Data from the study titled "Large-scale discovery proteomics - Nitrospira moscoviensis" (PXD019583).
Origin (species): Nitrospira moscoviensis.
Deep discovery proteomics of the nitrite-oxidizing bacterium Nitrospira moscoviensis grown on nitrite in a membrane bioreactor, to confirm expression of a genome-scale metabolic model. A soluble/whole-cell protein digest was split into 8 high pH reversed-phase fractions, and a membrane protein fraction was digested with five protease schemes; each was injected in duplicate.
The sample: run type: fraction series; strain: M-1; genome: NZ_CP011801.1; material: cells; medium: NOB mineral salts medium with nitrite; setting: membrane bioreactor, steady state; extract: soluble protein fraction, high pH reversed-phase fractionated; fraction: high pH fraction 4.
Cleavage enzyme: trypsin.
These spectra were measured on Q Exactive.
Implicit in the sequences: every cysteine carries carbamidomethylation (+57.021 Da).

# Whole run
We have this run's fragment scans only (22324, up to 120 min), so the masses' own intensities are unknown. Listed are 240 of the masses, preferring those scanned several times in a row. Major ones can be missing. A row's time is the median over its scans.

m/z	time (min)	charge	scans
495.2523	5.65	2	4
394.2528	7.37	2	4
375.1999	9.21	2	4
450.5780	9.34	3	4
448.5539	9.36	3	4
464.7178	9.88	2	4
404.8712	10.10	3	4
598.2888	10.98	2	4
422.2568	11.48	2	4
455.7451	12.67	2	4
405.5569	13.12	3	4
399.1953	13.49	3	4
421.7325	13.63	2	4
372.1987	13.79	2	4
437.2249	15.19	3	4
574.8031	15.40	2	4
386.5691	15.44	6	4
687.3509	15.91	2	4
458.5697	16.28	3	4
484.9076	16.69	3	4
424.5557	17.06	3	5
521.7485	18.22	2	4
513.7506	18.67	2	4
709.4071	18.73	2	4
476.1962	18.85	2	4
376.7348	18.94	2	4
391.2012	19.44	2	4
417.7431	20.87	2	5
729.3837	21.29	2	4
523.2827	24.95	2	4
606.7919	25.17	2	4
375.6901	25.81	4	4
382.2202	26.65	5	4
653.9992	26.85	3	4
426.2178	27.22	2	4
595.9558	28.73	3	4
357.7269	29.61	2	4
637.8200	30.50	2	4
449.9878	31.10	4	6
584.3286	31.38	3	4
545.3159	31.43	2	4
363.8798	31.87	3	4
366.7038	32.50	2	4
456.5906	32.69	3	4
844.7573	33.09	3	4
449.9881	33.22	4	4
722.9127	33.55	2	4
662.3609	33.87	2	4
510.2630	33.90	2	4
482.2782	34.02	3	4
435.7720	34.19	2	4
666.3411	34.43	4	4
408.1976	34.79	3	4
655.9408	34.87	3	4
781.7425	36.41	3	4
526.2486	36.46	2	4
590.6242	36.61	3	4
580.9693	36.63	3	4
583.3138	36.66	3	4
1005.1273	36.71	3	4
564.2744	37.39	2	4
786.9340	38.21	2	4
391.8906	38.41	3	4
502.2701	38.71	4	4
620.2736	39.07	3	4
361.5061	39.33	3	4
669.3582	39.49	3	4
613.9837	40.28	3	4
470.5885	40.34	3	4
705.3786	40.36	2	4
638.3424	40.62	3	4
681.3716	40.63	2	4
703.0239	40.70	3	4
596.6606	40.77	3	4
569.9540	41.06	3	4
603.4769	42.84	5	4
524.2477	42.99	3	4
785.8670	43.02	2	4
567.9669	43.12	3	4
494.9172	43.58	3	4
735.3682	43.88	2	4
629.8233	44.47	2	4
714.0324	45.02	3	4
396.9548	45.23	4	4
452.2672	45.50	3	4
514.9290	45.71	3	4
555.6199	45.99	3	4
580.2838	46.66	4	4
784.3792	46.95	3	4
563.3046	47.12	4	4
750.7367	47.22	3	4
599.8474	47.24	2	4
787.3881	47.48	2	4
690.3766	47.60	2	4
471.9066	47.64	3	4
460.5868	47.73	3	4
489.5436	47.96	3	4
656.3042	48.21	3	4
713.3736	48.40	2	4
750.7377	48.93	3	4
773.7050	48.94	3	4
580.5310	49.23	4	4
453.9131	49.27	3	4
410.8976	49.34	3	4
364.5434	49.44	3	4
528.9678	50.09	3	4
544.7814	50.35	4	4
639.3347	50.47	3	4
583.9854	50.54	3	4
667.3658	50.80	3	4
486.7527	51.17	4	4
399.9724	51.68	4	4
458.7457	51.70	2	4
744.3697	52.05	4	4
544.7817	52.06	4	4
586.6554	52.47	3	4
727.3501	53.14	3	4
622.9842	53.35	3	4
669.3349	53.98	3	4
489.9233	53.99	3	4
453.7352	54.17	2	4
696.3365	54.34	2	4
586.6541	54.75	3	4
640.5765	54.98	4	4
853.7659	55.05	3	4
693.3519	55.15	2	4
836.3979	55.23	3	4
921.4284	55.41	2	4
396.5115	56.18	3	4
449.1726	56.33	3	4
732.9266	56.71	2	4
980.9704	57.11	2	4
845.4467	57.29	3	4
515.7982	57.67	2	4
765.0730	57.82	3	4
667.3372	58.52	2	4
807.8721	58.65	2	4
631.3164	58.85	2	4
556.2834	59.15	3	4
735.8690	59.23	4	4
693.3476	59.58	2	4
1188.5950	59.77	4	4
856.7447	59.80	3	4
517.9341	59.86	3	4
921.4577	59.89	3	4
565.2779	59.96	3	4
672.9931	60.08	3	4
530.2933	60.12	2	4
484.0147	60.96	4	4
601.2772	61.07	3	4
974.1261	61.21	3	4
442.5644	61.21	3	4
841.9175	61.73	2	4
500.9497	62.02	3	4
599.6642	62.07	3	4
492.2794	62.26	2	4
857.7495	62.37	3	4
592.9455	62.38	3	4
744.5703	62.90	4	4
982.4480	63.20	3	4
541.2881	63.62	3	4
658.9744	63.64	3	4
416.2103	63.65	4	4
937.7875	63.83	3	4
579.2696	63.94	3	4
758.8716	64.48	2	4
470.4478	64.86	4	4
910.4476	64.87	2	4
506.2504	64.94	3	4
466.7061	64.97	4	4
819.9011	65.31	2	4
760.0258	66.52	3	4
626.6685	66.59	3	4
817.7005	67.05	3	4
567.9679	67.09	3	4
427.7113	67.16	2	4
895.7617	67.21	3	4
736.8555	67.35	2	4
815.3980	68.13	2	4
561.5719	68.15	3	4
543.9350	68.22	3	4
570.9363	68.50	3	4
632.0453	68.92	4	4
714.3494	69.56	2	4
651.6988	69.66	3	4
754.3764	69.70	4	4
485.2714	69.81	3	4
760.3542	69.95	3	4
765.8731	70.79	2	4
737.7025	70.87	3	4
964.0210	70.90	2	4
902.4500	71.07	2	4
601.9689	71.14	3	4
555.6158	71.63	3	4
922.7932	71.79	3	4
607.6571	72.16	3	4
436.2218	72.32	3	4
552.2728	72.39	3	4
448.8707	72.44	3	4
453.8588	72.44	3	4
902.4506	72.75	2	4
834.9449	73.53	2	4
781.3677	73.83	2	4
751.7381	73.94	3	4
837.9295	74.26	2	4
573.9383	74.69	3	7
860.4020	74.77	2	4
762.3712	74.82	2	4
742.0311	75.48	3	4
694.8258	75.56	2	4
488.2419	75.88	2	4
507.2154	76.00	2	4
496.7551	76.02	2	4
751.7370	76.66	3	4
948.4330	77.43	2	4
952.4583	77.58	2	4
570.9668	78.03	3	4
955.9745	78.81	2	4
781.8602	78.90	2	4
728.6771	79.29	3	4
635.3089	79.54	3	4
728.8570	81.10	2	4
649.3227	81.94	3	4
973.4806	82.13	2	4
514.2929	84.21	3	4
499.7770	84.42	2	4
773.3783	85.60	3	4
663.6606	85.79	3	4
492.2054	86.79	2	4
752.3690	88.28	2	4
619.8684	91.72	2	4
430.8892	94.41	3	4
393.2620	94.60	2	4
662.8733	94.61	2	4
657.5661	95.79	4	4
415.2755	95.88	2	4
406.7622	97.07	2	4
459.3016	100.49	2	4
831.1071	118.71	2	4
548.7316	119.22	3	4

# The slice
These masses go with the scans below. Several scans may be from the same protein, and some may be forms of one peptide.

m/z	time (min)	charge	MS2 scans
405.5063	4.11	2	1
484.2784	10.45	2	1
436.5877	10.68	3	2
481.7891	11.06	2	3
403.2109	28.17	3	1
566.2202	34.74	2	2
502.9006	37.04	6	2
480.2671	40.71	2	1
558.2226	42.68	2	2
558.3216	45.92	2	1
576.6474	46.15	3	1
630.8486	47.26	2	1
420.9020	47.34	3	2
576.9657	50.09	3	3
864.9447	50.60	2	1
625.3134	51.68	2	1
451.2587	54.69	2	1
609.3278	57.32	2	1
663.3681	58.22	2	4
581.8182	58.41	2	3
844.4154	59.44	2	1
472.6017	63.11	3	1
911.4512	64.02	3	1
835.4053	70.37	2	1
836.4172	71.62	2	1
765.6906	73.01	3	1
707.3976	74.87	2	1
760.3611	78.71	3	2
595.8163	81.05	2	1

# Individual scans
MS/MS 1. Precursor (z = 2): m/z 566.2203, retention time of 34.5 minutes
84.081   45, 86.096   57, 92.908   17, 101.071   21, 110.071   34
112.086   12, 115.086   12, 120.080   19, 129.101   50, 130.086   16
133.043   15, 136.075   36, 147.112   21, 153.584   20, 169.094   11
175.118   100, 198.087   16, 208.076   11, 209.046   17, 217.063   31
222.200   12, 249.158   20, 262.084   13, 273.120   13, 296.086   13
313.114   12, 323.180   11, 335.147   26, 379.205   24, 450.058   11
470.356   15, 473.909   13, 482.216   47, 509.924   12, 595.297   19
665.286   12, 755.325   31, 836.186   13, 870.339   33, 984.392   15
Fragment assignments: {"175.118": "y1", "335.147": "y2", "482.216": "y3", "595.297": "y4", "755.325": "y5", "984.392": "y7", "262.084": "b2", "198.087": "b2-CH4SO", "313.114": "b3-CH4SO", "86.096": "immonium L/I", "112.086": "immonium R-NH3", "120.080": "immonium F", "133.043": "immonium C(cam)"}
Sequences that fit:
1) M[Oxidation]NDCIFCR - very high, 99%
Protein: Putative HIT-like protein (NITMOv2_0845, A0A0K2G8L1)

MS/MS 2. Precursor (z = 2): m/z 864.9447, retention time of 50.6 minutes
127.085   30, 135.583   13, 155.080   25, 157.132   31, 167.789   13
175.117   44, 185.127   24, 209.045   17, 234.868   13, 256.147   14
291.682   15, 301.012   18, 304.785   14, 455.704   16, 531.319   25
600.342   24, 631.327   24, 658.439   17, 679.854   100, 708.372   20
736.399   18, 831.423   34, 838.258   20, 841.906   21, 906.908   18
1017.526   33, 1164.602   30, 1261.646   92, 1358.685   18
Fragment assignments: {"175.117": "y1", "531.319": "y4", "831.423": "y7", "1017.526": "y9", "1164.602": "y10", "1261.646": "y11", "631.327": "y11 2+", "1358.685": "y12", "679.854": "y12 2+", "708.372": "y13 2+", "185.127": "b2", "157.132": "a2", "127.085": "internal-GP-CO", "155.080": "internal-GP"}
Sequences that fit:
1) LAEGPPFSVNADEVKR - very high, 99%
Protein: Thiopurine S-methyltransferase (tpm, A0A0K2GB89)

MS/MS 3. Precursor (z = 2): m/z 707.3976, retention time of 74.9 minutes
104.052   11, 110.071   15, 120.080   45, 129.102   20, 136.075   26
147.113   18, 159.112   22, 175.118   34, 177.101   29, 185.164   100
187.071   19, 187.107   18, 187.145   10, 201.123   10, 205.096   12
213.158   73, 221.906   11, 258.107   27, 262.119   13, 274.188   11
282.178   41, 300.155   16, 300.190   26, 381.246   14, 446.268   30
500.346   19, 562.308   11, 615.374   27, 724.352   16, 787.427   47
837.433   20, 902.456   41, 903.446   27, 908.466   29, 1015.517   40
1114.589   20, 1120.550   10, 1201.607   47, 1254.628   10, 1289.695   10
Fragment assignments: {"175.118": "y1", "274.188": "y2", "500.346": "y4", "615.374": "y5", "787.427": "y7", "902.456": "y8", "1015.517": "y9", "1114.589": "y10", "213.158": "b2", "300.190": "b3", "282.178": "b3-H2O", "381.246": "b4-H2O", "185.164": "a2", "159.112": "internal-SV-CO", "187.107": "internal-SV", "201.123": "internal-IS"}
Sequences that fit:
1) VISVIDGDDLIVR - very high, 99%
Protein: Putative Micrococcal nuclease-like nuclease (NITMOv2_1938, A0A0K2GCN5)

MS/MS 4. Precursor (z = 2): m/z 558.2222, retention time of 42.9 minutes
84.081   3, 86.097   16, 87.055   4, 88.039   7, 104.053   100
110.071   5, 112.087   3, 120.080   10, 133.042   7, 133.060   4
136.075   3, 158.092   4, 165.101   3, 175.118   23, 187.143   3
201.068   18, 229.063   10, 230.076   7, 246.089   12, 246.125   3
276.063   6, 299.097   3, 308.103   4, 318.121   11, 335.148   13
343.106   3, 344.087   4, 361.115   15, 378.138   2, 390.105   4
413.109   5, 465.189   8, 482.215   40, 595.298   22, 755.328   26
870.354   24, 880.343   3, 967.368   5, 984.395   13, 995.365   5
Compared with scan 1, this peptide measures about 16.00 Da lighter. The peaks in common include that scan's y1, y2, y3, y4, y5 and y7. Shifted by that mass: that scan's b2 to 246.089.
Fragment assignments: {"175.118": "y1", "335.148": "y2", "482.215": "y3", "595.298": "y4", "755.328": "y5", "870.354": "y6", "984.395": "y7", "246.089": "b2", "361.115": "b3", "158.092": "y1-NH3", "318.121": "y2-NH3", "465.189": "y3-NH3", "967.368": "y7-NH3", "229.063": "b2-NH3", "343.106": "b3-H2O", "344.087": "b3-NH3", "230.076": "internal-ND", "276.063": "internal-DC", "308.103": "internal-FC", "390.105": "internal-NDC", "86.097": "immonium L/I", "87.055": "immonium N", "88.039": "immonium D", "104.053": "immonium M", "112.087": "immonium R-NH3", "120.080": "immonium F", "133.042": "immonium C(cam)"}
Sequences that fit:
1) MNDCIFCR - very high, 99%
Protein: Putative HIT-like protein (NITMOv2_0845, A0A0K2G8L1)

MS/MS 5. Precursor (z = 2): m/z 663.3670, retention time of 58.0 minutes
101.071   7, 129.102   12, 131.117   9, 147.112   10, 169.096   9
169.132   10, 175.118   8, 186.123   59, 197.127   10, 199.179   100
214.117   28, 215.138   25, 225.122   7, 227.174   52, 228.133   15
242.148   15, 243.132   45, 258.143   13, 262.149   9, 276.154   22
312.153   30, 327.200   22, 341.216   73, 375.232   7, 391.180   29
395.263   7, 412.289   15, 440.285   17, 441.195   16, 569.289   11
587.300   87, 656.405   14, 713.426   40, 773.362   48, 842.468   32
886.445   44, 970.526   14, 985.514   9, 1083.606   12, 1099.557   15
Fragment assignments: {"147.112": "y1", "276.154": "y2", "391.180": "y3", "587.300": "y5", "773.362": "y7", "886.445": "y8", "985.514": "y9", "1099.557": "y10", "227.174": "b2", "341.216": "b3", "440.285": "b4", "129.102": "y1-H2O", "258.143": "y2-H2O", "569.289": "y5-H2O", "199.179": "a2", "412.289": "a4", "169.132": "internal-PV-CO", "186.123": "internal-NV-CO", "197.127": "internal-PV", "214.117": "internal-NV", "228.133": "internal-IN", "312.153": "internal-PVD", "327.200": "internal-INV", "441.195": "internal-EPVD"}
Sequences that fit:
1) LINVLGEPVDEK - very high, 99%
Protein: ATP synthase subunit beta (atpD, A0A0K2G7Z8)
Looks chimeric with: IELQEGPALISR, 2+, precursor 663.37. Ions: y1 175.118, b2 243.132, y2 262.149, y3 375.232, y6 656.405, y7 713.426, y8 842.468, y9 970.526, y10 1083.606

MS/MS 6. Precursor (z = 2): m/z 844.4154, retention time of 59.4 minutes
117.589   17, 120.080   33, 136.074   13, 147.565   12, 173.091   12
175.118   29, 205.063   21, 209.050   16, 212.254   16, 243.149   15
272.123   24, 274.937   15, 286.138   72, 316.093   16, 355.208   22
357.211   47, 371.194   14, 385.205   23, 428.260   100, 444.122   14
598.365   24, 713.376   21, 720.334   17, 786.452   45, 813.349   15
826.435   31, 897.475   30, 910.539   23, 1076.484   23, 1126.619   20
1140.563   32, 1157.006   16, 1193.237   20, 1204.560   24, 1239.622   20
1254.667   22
Fragment assignments: {"175.118": "y1", "720.334": "y6", "1076.484": "y10", "1204.560": "y11", "286.138": "b3", "385.205": "b4", "355.208": "y3-CH4SO", "826.435": "y8-CH4SO", "897.475": "y9-CH4SO", "1140.563": "y11-CH4SO", "1239.622": "y12-CH4SO", "357.211": "a4", "272.123": "internal-GDV", "371.194": "internal-GDVV"}
Sequences that fit:
1) IGDVVQDAGLSVDM[Oxidation]PR - high, 90%
Protein: 3-dehydroquinate synthase (aroB, A0A0K2G9M9)

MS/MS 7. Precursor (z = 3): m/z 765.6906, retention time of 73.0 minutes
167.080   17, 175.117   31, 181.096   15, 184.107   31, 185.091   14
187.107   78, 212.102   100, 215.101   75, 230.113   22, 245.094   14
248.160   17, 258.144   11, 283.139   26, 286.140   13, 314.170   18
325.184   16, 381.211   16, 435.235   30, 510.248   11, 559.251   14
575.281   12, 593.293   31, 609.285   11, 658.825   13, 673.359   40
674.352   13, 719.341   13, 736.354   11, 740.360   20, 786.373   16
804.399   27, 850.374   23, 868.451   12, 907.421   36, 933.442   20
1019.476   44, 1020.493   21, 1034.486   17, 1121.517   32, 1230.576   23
Fragment assignments: {"175.117": "y1", "673.359": "y6", "804.399": "y7", "933.442": "y8", "1034.486": "y9", "1121.517": "y10", "245.094": "b2", "559.251": "b6", "850.374": "b8", "609.285": "y11-NH3 2+", "181.096": "b2-CH4SO", "786.373": "b8-CH4SO", "258.144": "internal-SAV", "325.184": "internal-PNL", "575.281": "internal-PSAVGY"}
Sequences that fit:
1) M[Oxidation]PSAVGYQPNLSTEMGALQER - high, 90%
Protein: ATP synthase subunit beta (atpD, A0A0K2G7Z8)

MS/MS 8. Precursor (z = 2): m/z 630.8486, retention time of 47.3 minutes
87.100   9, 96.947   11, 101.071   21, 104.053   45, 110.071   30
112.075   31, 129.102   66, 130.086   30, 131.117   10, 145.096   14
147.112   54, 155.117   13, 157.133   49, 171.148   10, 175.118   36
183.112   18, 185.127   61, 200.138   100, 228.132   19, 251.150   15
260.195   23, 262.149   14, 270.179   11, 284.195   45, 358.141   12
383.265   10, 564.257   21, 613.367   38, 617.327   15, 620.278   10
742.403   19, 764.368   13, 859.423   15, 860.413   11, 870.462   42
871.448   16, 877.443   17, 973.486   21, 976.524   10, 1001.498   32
Fragment assignments: {"147.112": "y1", "260.195": "y2", "742.403": "b6", "870.462": "b7", "1001.498": "b8", "129.102": "y1-H2O", "130.086": "y1-NH3", "101.071": "immonium Q", "104.053": "immonium M"}
Sequences that fit:
1) ELRETLQMLK - high, 90%
Protein: Lipoprotein (NITMOv2_4118, A0A0K2GHS3)

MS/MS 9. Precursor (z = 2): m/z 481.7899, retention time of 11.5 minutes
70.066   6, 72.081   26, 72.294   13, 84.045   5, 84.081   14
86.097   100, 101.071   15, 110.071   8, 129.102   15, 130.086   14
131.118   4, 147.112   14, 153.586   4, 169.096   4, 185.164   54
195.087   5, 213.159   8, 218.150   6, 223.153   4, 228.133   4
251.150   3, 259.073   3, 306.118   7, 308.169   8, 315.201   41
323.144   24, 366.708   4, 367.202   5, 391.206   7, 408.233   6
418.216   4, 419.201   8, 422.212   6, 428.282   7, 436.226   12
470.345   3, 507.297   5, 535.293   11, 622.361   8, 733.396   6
Fragment assignments: {"147.112": "y1", "218.150": "y2", "315.201": "y3", "428.282": "y4", "622.361": "y6", "213.159": "b2", "535.293": "b5", "129.102": "y1-H2O", "130.086": "y1-NH3", "733.396": "y7-NH3", "367.202": "y7-NH3 2+", "185.164": "a2", "507.297": "a5", "169.096": "internal-PA", "195.087": "internal-GH", "223.153": "internal-HI-CO", "228.133": "internal-VQ", "251.150": "internal-HI", "308.169": "internal-GHI", "323.144": "internal-QGH", "422.212": "internal-VQGH", "436.226": "internal-QGHI", "70.066": "immonium P", "72.081": "immonium V", "84.045": "immonium Q-NH3", "84.081": "immonium K-NH3", "86.097": "immonium L/I", "101.071": "immonium Q", "110.071": "immonium H"}
Sequences that fit:
1) IVQGHIPAK - very high, 99%
Protein: Putative HIT-like protein (NITMOv2_0845, A0A0K2G8L1)

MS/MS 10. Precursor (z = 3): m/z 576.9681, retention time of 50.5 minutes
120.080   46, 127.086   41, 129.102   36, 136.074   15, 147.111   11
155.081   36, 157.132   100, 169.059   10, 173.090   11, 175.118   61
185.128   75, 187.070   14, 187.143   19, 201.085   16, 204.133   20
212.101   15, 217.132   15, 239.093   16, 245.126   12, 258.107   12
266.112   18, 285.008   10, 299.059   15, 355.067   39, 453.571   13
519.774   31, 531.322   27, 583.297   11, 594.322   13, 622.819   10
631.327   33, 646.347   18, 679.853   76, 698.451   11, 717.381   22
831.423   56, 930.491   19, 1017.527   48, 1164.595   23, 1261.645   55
Same neutral mass as scan 2, at another charge and at about the same time. The peaks in common include that scan's y1, y4, y7, y9, y10, y11, y11 2+ and y12 2+.
Fragment assignments: {"175.118": "y1", "531.322": "y4", "646.347": "y5", "717.381": "y6", "831.423": "y7", "930.491": "y8", "1017.527": "y9", "1164.595": "y10", "1261.645": "y11", "631.327": "y11 2+", "679.853": "y12 2+", "185.128": "b2", "622.819": "y11-NH3 2+", "157.132": "a2", "127.086": "internal-GP-CO", "155.081": "internal-GP", "169.059": "internal-EG-H2O", "173.090": "internal-AE-CO", "187.070": "internal-EG", "201.085": "internal-AE", "217.132": "internal-PF-CO", "245.126": "internal-PF", "258.107": "internal-AEG", "120.080": "immonium F"}
Sequences that fit:
1) LAEGPPFSVNADEVKR - very high, 99%
Protein: Thiopurine S-methyltransferase (tpm, A0A0K2GB89)

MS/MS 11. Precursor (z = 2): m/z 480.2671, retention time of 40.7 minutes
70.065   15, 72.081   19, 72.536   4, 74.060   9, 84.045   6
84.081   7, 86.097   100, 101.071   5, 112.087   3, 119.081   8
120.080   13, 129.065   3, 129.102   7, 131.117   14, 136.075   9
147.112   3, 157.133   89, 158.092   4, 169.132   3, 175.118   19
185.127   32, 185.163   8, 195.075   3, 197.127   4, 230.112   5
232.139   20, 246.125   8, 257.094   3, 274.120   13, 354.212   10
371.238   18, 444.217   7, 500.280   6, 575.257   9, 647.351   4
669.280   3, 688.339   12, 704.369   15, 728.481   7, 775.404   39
Fragment assignments: {"175.118": "y1", "371.238": "y3", "500.280": "y4", "647.351": "y5", "704.369": "y6", "775.404": "y7", "185.127": "b2", "158.092": "y1-NH3", "354.212": "y3-NH3", "157.133": "a2", "101.071": "internal-AG-CO", "129.065": "internal-AG", "169.132": "internal-PV-CO", "197.127": "internal-PV", "70.065": "immonium P", "72.081": "immonium V", "84.045": "immonium E-H2O", "86.097": "immonium L/I", "112.087": "immonium R-NH3", "120.080": "immonium F"}
Sequences that fit:
1) AIAGFEPVR - very high, 99%
Protein: Spermidine/putrescine import ATP-binding protein PotA (potA, A0A0K2G9S3)

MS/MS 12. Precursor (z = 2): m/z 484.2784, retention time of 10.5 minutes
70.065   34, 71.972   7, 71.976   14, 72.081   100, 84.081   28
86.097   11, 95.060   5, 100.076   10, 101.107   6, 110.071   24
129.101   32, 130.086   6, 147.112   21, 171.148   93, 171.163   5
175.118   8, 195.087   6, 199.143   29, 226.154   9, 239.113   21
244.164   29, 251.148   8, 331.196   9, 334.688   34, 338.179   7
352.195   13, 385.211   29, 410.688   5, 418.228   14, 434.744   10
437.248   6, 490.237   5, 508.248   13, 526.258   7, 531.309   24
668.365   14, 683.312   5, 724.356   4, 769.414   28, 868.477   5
Fragment assignments: {"147.112": "y1", "244.164": "y2", "331.196": "y3", "418.228": "y4", "531.309": "y5", "668.365": "y6", "334.688": "y6 2+", "769.414": "y7", "385.211": "y7 2+", "868.477": "y8", "434.744": "y8 2+", "199.143": "b2", "437.248": "b4", "129.101": "y1-H2O", "130.086": "y1-NH3", "226.154": "y2-H2O", "171.148": "a2", "239.113": "internal-TH", "251.148": "internal-HL", "338.179": "internal-VTH", "352.195": "internal-THL", "70.065": "immonium P", "72.081": "immonium V", "84.081": "immonium K-NH3", "86.097": "immonium L/I", "101.107": "immonium K", "110.071": "immonium H"}
Sequences that fit:
1) VVTHLSSPK - very high, 99%
Protein: Magnesium transporter MgtE (mgtE, A0A0K2GGS2)

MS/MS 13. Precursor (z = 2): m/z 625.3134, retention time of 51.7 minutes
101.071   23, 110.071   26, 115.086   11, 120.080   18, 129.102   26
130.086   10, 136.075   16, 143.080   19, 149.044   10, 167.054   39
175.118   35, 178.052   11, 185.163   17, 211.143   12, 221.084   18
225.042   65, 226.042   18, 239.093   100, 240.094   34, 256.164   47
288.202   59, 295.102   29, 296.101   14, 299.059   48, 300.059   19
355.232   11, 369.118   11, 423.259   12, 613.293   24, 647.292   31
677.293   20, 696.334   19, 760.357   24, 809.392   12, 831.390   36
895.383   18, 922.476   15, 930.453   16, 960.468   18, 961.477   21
Fragment assignments: {"175.118": "y1", "677.293": "y5", "143.080": "b2", "256.164": "b3", "355.232": "b4", "613.293": "y5-CH4SO", "760.357": "y6-CH4SO", "831.390": "y7-CH4SO", "115.086": "a2", "120.080": "immonium F"}
Sequences that fit:
1) AALVAFPEEM[Oxidation]R - very high, 99%
Protein: Thiopurine S-methyltransferase (tpm, A0A0K2GB89)

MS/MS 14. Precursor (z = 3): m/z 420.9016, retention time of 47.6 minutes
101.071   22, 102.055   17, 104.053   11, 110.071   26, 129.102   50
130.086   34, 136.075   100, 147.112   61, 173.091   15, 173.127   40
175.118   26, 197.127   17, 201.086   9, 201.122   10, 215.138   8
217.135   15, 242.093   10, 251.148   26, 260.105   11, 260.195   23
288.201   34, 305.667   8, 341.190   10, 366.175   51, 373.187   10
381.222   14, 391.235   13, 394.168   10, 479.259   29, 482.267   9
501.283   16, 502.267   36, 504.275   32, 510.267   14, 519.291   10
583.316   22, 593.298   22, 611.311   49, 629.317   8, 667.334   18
Fragment assignments: {"147.112": "y1", "260.195": "y2", "391.235": "y3", "519.291": "y4", "629.317": "b5", "129.102": "y1-H2O", "130.086": "y1-NH3", "501.283": "y4-H2O", "502.267": "y4-NH3", "381.222": "b3-H2O", "510.267": "b4-H2O", "611.311": "b5-H2O", "102.055": "a1", "215.138": "a2", "373.187": "internal-LQM", "101.071": "immonium Q", "104.053": "immonium M"}
Sequences that fit:
1) ELRETLQMLK - very high, 99%
Protein: Lipoprotein (NITMOv2_4118, A0A0K2GHS3)
Looks chimeric with: LHDIIYSELR, 3+, precursor 420.23. Ions: y1 175.118, b2 251.148, y2 288.201, b3 366.175, b4 479.259, y4 504.275, y5 667.334

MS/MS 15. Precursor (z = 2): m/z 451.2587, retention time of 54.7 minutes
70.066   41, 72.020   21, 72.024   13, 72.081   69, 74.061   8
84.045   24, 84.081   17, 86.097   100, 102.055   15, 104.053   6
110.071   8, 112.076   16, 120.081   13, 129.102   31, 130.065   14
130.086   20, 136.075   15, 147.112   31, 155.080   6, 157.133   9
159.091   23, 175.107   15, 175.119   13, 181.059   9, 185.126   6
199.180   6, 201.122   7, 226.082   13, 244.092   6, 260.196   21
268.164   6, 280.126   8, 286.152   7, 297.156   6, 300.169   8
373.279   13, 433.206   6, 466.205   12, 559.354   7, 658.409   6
Fragment assignments: {"147.112": "y1", "260.196": "y2", "373.279": "y3", "559.354": "y4", "244.092": "b2", "129.102": "y1-H2O", "130.086": "y1-NH3", "226.082": "b2-H2O", "102.055": "a1", "286.152": "internal-VW", "300.169": "internal-WL", "72.081": "immonium V", "84.045": "immonium E-H2O", "84.081": "immonium K-NH3", "86.097": "immonium L/I", "159.091": "immonium W"}
Sequences that fit:
1) ENVWLLK - very high, 99%
Protein: Thiopurine S-methyltransferase (tpm, A0A0K2GB89)

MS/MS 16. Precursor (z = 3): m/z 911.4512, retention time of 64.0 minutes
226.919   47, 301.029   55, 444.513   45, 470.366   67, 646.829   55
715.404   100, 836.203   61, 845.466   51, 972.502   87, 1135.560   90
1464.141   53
Fragment assignments: {"715.404": "y7", "972.502": "y9", "1135.560": "b11"}
Sequences that fit:
1) LPSGQLVHSSESSTSVYQEGAAVELR picked at isotope +1 - low, 60%
Protein: Spermidine/putrescine import ATP-binding protein PotA (potA, A0A0K2G9S3), if the peptide is right

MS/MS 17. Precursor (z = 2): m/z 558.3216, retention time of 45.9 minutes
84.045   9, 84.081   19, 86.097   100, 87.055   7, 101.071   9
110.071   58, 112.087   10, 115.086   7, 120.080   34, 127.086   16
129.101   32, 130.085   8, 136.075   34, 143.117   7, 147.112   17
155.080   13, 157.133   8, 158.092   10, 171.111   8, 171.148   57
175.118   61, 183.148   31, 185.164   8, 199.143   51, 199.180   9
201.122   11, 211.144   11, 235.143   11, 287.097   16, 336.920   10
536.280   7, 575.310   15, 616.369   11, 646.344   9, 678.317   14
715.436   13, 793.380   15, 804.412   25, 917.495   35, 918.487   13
Fragment assignments: {"175.118": "y1", "575.310": "y5", "646.344": "y6", "804.412": "y8", "917.495": "y9", "199.143": "b2", "158.092": "y1-NH3", "171.148": "a2", "143.117": "internal-LG-CO", "171.111": "internal-LG", "86.097": "immonium L/I", "112.087": "immonium R-NH3"}
Sequences that fit:
1) VVLGTAALTDR - very high, 99%
Protein: 1-(5-phosphoribosyl)-5-[(5-phosphoribosylamino)methylideneamino] imidazole-4-carboxamide isomerase (hisA, A0A0K2G9K1)

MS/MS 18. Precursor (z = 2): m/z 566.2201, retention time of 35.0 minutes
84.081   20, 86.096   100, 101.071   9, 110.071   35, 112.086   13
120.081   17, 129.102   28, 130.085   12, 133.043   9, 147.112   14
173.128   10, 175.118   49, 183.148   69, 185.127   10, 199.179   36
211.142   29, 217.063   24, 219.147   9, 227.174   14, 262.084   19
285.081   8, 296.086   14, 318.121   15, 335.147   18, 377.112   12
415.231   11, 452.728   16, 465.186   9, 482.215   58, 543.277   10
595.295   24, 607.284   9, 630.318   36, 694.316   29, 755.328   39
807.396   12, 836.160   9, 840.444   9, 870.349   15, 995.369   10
Same precursor as scan 1 and at about the same time. The peaks in common include that scan's b2, y1, y2, y3, y4 and y5.
Fragment assignments: {"175.118": "y1", "335.147": "y2", "482.215": "y3", "595.295": "y4", "755.328": "y5", "870.349": "y6", "262.084": "b2", "377.112": "b3", "318.121": "y2-NH3", "465.186": "y3-NH3", "86.096": "immonium L/I", "112.086": "immonium R-NH3", "120.081": "immonium F", "133.043": "immonium C(cam)"}
Sequences that fit:
1) M[Oxidation]NDCIFCR - very high, 99%
Protein: Putative HIT-like protein (NITMOv2_0845, A0A0K2G8L1)

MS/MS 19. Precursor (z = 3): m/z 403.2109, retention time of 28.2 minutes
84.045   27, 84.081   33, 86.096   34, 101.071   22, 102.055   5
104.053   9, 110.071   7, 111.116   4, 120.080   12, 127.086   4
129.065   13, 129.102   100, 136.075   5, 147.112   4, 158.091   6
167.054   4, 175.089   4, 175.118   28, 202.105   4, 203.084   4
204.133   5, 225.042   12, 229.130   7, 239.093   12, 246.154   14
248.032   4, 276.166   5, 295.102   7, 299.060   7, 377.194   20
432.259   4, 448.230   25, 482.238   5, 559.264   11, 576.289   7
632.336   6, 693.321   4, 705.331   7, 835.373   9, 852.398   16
Fragment assignments: {"175.118": "y1", "246.154": "y2", "377.194": "y3", "448.230": "y4", "576.289": "y5", "705.331": "y6", "852.398": "y7", "129.065": "b2", "632.336": "b6", "158.091": "y1-NH3", "229.130": "y2-NH3", "559.264": "y5-NH3", "835.373": "y7-NH3", "482.238": "y8-NH3 2+", "101.071": "a2", "175.089": "internal-AM-CO", "203.084": "internal-AM", "432.259": "internal-GVKF", "84.045": "immonium E-H2O", "84.081": "immonium K-NH3", "102.055": "immonium E", "104.053": "immonium M", "120.080": "immonium F"}
Sequences that fit:
1) AGVKFEQAMAR - very high, 99%
Protein: Exodeoxyribonuclease 7 small subunit (xseB, A0A0K2GIV3)

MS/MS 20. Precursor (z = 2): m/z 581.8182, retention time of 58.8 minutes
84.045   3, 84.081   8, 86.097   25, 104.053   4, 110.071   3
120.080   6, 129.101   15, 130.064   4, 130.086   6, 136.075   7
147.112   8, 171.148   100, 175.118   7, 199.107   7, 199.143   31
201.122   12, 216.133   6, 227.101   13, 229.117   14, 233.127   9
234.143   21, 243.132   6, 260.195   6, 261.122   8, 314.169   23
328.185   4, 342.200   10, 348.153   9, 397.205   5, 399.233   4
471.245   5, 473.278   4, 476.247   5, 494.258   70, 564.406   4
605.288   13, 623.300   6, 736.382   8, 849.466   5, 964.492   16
Fragment assignments: {"147.112": "y1", "234.143": "y2", "397.205": "y3", "494.258": "y4", "623.300": "y5", "736.382": "y6", "849.466": "y7", "964.492": "y8", "199.143": "b2", "314.169": "b3", "129.101": "y1-H2O", "130.086": "y1-NH3", "216.133": "y2-H2O", "476.247": "y4-H2O", "605.288": "y5-H2O", "171.148": "a2", "199.107": "internal-EP-CO", "201.122": "internal-DL-CO", "227.101": "internal-EP", "229.117": "internal-DL", "233.127": "internal-PY-CO", "243.132": "internal-LE", "261.122": "internal-PY", "328.185": "internal-VDL", "342.200": "internal-DLL", "348.153": "internal-PYS", "471.245": "internal-DLLE", "84.045": "immonium E-H2O", "84.081": "immonium K-NH3", "86.097": "immonium L/I", "136.075": "immonium Y"}
Sequences that fit:
1) VVDLLEPYSK - very high, 99%
Protein: ATP synthase subunit beta (atpD, A0A0K2G7Z8)

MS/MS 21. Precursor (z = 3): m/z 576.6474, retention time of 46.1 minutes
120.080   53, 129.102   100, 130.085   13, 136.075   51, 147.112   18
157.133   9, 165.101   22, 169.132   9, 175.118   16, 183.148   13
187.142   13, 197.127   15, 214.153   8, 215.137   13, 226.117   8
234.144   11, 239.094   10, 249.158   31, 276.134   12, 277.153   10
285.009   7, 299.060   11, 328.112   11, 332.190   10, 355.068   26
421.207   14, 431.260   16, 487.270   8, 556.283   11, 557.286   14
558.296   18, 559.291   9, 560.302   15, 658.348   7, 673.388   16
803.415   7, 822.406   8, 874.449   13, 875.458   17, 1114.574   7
Fragment assignments: {"147.112": "y1", "332.190": "y3", "431.260": "y4", "560.302": "y5", "673.388": "y6", "557.286": "y10 2+", "129.102": "y1-H2O", "130.085": "y1-NH3"}
Sequences that fit:
1) KMNKLPDDIIEVGQK - high, 90%
Protein: LysM domain-containing protein (NITMOv2_2298, A0A0K2GCW8)

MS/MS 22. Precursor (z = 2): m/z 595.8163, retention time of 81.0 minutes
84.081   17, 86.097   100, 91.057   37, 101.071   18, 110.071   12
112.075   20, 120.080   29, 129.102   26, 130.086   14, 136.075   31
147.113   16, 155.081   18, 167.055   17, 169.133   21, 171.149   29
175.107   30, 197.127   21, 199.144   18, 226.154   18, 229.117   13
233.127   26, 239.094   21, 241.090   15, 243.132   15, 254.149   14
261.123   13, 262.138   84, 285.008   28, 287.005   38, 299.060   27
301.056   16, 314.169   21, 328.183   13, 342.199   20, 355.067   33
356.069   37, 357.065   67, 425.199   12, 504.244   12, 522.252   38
Relative to scan 20, this peptide measures about 28.00 Da heavier. Shared peaks include that scan's b2 and b3. Moved by the same mass: that scan's y1 to 175.107, y2 to 262.138, y3 to 425.199, y4 to 522.252.
Fragment assignments: {"175.107": "y1", "262.138": "y2", "425.199": "y3", "522.252": "y4", "199.144": "b2", "314.169": "b3", "504.244": "y4-H2O", "171.149": "a2", "328.183": "internal-VDL", "342.199": "internal-DLL", "86.097": "immonium L/I", "136.075": "immonium Y"}
Sequences that fit:
1) VVDLLEPYSK[Formyl] - moderate, 75%
2) VVDLLEPYS[Formyl]K - very low, 15%
Same sequence; the site is what is uncertain.
Protein: ATP synthase subunit beta (atpD, A0A0K2G7Z8)

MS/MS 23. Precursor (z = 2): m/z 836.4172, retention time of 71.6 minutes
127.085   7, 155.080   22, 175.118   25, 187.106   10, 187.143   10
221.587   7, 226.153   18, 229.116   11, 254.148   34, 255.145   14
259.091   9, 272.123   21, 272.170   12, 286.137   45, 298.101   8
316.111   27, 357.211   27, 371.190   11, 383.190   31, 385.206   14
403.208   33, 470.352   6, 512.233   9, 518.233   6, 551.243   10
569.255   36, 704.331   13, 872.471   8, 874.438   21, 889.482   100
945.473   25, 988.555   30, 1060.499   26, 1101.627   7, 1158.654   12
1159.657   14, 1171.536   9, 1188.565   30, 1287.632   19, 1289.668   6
Against scan 6, the neutral mass is about 16.00 Da lighter. Shared peaks include scan 6's b3, b4 and y1. Moved by the same mass: scan 6's y6 to 704.331, y10 to 1060.499, y11 to 1188.565.
Fragment assignments: {"175.118": "y1", "272.170": "y2", "403.208": "y3", "518.233": "y4", "704.331": "y6", "874.438": "y8", "945.473": "y9", "1060.499": "y10", "1188.565": "y11", "1287.632": "y12", "286.137": "b3", "385.206": "b4", "255.145": "y2-NH3", "1171.536": "y11-NH3", "357.211": "a4", "272.123": "internal-GDV", "371.190": "internal-GDVV"}
Sequences that fit:
1) IGDVVQDAGLSVDMPR - very high, 99%
Protein: 3-dehydroquinate synthase (aroB, A0A0K2G9M9)

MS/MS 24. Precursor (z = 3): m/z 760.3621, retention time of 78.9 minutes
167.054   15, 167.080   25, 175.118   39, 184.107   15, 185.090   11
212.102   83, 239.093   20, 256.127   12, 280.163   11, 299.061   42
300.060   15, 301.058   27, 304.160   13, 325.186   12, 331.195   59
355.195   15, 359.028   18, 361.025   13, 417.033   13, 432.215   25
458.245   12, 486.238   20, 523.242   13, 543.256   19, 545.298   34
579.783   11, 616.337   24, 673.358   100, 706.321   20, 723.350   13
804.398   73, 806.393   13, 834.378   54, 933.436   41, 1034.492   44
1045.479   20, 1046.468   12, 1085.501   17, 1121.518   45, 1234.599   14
Against scan 7, this peptide measures about 15.99 Da lighter. Recurring here: that scan's y1, y6, y7, y8, y9 and y10. Shifted by that mass: scan 7's b6 to 543.256, b8 to 834.378.
Fragment assignments: {"175.118": "y1", "304.160": "y2", "432.215": "y3", "545.298": "y4", "616.337": "y5", "673.358": "y6", "804.398": "y7", "933.436": "y8", "1034.492": "y9", "1121.518": "y10", "1234.599": "y11", "723.350": "y13 2+", "486.238": "b5", "543.256": "b6", "706.321": "b7", "834.378": "b8", "1045.479": "b10", "167.080": "internal-PS-H2O", "184.107": "internal-PN-CO", "185.090": "internal-PS", "212.102": "internal-PN", "256.127": "internal-PSA", "325.186": "internal-PNL", "355.195": "internal-PSAV"}
Sequences that fit:
1) MPSAVGYQPNLSTEMGALQER - very high, 98%
Protein: ATP synthase subunit beta (atpD, A0A0K2G7Z8)

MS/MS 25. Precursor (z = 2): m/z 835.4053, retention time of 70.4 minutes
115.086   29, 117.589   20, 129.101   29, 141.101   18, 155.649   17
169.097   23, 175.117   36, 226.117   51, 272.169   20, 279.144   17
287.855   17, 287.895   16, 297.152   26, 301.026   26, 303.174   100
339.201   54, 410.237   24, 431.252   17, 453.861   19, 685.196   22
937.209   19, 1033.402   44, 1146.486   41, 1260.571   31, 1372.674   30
Fragment assignments: {"175.117": "y1", "303.174": "y2", "1033.402": "y7", "1146.486": "y8", "1372.674": "y10", "169.097": "b2", "297.152": "b3", "410.237": "b4", "279.144": "b3-H2O", "141.101": "a2", "226.117": "internal-PQ", "339.201": "internal-PQL"}
Sequences that fit:
1) APQLLICYEYDQR picked at isotope +1 - very high, 99%
Protein: Thiopurine S-methyltransferase (tpm, A0A0K2GB89)

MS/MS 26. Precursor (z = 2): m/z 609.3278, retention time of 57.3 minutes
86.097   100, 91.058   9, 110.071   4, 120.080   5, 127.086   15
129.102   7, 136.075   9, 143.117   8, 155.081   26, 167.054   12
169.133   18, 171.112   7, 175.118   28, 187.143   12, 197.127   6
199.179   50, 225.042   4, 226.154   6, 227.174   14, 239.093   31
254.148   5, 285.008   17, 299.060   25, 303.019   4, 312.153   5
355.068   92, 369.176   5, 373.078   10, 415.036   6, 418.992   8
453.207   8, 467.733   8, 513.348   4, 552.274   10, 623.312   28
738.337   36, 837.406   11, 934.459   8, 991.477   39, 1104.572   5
Fragment assignments: {"175.118": "y1", "453.207": "y3", "552.274": "y4", "623.312": "y5", "738.337": "y6", "837.406": "y7", "934.459": "y8", "467.733": "y8 2+", "991.477": "y9", "1104.572": "y10", "227.174": "b2", "199.179": "a2", "127.086": "internal-GP-CO", "143.117": "internal-LG-CO", "155.081": "internal-GP", "169.133": "internal-PV-CO", "171.112": "internal-LG", "197.127": "internal-PV", "254.148": "internal-GPV", "312.153": "internal-PVD", "369.176": "internal-GPVD", "86.097": "immonium L/I", "136.075": "immonium Y"}
Sequences that fit:
1) ILGPVDAVYDR - very high, 99%
Protein: Thiopurine S-methyltransferase (tpm, A0A0K2GB89)

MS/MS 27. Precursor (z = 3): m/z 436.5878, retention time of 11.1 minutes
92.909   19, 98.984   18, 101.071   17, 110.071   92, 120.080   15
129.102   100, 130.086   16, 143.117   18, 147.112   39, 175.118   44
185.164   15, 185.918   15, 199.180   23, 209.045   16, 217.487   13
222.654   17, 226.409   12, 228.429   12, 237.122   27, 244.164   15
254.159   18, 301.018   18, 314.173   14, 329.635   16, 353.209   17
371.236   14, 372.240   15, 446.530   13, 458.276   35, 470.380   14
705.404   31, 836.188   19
Fragment assignments: {"147.112": "y1", "244.164": "y2", "705.404": "y6", "353.209": "y6 2+", "458.276": "y8 2+", "129.102": "y1-H2O", "130.086": "y1-NH3", "237.122": "b4-NH3 2+", "110.071": "immonium H"}
Sequences that fit:
1) KTYPIHRPAPK - high, 90%
Protein: ATP synthase subunit beta (atpD, A0A0K2G7Z8)

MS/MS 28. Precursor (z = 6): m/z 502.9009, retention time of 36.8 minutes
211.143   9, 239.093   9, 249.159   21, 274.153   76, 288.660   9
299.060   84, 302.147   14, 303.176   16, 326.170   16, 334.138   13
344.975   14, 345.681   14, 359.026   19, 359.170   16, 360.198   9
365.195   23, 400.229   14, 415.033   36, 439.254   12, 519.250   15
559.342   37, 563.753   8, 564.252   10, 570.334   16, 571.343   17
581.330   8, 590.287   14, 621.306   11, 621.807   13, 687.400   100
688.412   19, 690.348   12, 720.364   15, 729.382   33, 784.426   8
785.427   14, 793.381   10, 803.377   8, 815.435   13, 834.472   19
Fragment assignments: nothing assigned
Sequences that fit: no confident match

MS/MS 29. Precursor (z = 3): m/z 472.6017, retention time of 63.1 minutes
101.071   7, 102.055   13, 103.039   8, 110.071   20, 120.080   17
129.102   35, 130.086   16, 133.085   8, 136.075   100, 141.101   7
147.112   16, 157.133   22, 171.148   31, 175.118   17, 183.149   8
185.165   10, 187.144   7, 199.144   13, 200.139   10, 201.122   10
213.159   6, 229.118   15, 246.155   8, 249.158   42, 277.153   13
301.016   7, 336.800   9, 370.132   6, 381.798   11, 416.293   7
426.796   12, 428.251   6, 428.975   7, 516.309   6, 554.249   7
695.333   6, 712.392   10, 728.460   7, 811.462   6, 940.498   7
Fragment assignments: nothing assigned
Sequences that fit: no peptide assigned

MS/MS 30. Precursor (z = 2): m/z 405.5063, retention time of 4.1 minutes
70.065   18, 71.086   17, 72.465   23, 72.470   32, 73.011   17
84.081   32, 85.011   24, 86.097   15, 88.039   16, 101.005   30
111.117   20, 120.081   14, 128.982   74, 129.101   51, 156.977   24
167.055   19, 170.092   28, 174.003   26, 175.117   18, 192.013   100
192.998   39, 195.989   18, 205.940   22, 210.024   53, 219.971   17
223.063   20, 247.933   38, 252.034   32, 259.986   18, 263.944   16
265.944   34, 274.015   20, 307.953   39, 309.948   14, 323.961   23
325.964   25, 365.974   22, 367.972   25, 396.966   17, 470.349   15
Fragment assignments: nothing assigned
Sequences that fit: unidentified

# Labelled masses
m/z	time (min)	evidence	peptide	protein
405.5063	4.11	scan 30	unknown	-
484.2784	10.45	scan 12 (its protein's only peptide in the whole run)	VVTHLSSPK	mgtE (rests on one peptide)
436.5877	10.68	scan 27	KTYPIHRPAPK	atpD
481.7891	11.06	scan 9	IVQGHIPAK	Putative HIT-like protein (A0A0K2G8L1)
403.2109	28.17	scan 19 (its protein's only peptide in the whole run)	AGVKFEQAMAR	xseB (rests on one peptide)
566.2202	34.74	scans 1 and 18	M[Oxidation]NDCIFCR	Putative HIT-like protein (A0A0K2G8L1)
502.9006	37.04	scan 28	unknown	-
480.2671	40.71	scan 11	AIAGFEPVR	potA
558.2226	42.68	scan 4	MNDCIFCR	Putative HIT-like protein (A0A0K2G8L1)
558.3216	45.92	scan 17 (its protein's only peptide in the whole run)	VVLGTAALTDR	hisA (rests on one peptide)
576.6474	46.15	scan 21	KMNKLPDDIIEVGQK	LysM domain-containing protein (A0A0K2GCW8)
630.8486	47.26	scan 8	ELRETLQMLK	Lipoprotein (A0A0K2GHS3)
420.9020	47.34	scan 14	ELRETLQMLK	Lipoprotein (A0A0K2GHS3)
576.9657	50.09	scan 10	LAEGPPFSVNADEVKR	tpm
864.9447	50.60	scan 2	LAEGPPFSVNADEVKR	tpm
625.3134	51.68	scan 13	AALVAFPEEM[Oxidation]R	tpm
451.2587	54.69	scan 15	ENVWLLK	tpm
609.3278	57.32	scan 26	ILGPVDAVYDR	tpm
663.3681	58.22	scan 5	LINVLGEPVDEK	atpD
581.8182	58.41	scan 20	VVDLLEPYSK	atpD
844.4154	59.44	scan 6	IGDVVQDAGLSVDM[Oxidation]PR	aroB
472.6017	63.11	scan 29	unknown	-
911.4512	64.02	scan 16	LPSGQLVHSSESSTSVYQEGAAVELR picked at isotope +1 (uncertain)	potA, if the peptide is right
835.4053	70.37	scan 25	APQLLICYEYDQR picked at isotope +1	tpm
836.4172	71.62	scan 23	IGDVVQDAGLSVDMPR	aroB
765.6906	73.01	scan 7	M[Oxidation]PSAVGYQPNLSTEMGALQER	atpD
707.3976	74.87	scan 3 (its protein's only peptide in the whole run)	VISVIDGDDLIVR	Putative Micrococcal nuclease-like nuclease (A0A0K2GCN5) (rests on one peptide)
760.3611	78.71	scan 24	MPSAVGYQPNLSTEMGALQER	atpD
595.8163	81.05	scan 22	VVDLLEPYSK[Formyl] (site uncertain)	atpD

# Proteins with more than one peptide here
- Scans 1, 4, 9 and 18: 2 peptides of Putative HIT-like protein (NITMOv2_0845, A0A0K2G8L1). These scans cover residues 1-17 of its 114 residues.
- Scans 2, 10, 13, 15, 25 and 26: 5 peptides of Thiopurine S-methyltransferase (tpm, A0A0K2GB89). These scans cover residues 113-134, 148-176 and 204-210 of its 212 residues.
- Scans 5, 7, 20, 22, 24 and 27: 4 peptides of ATP synthase subunit beta (atpD, A0A0K2G7Z8). These scans cover residues 96-107, 114-124, 141-150 and 278-298 of its 480 residues.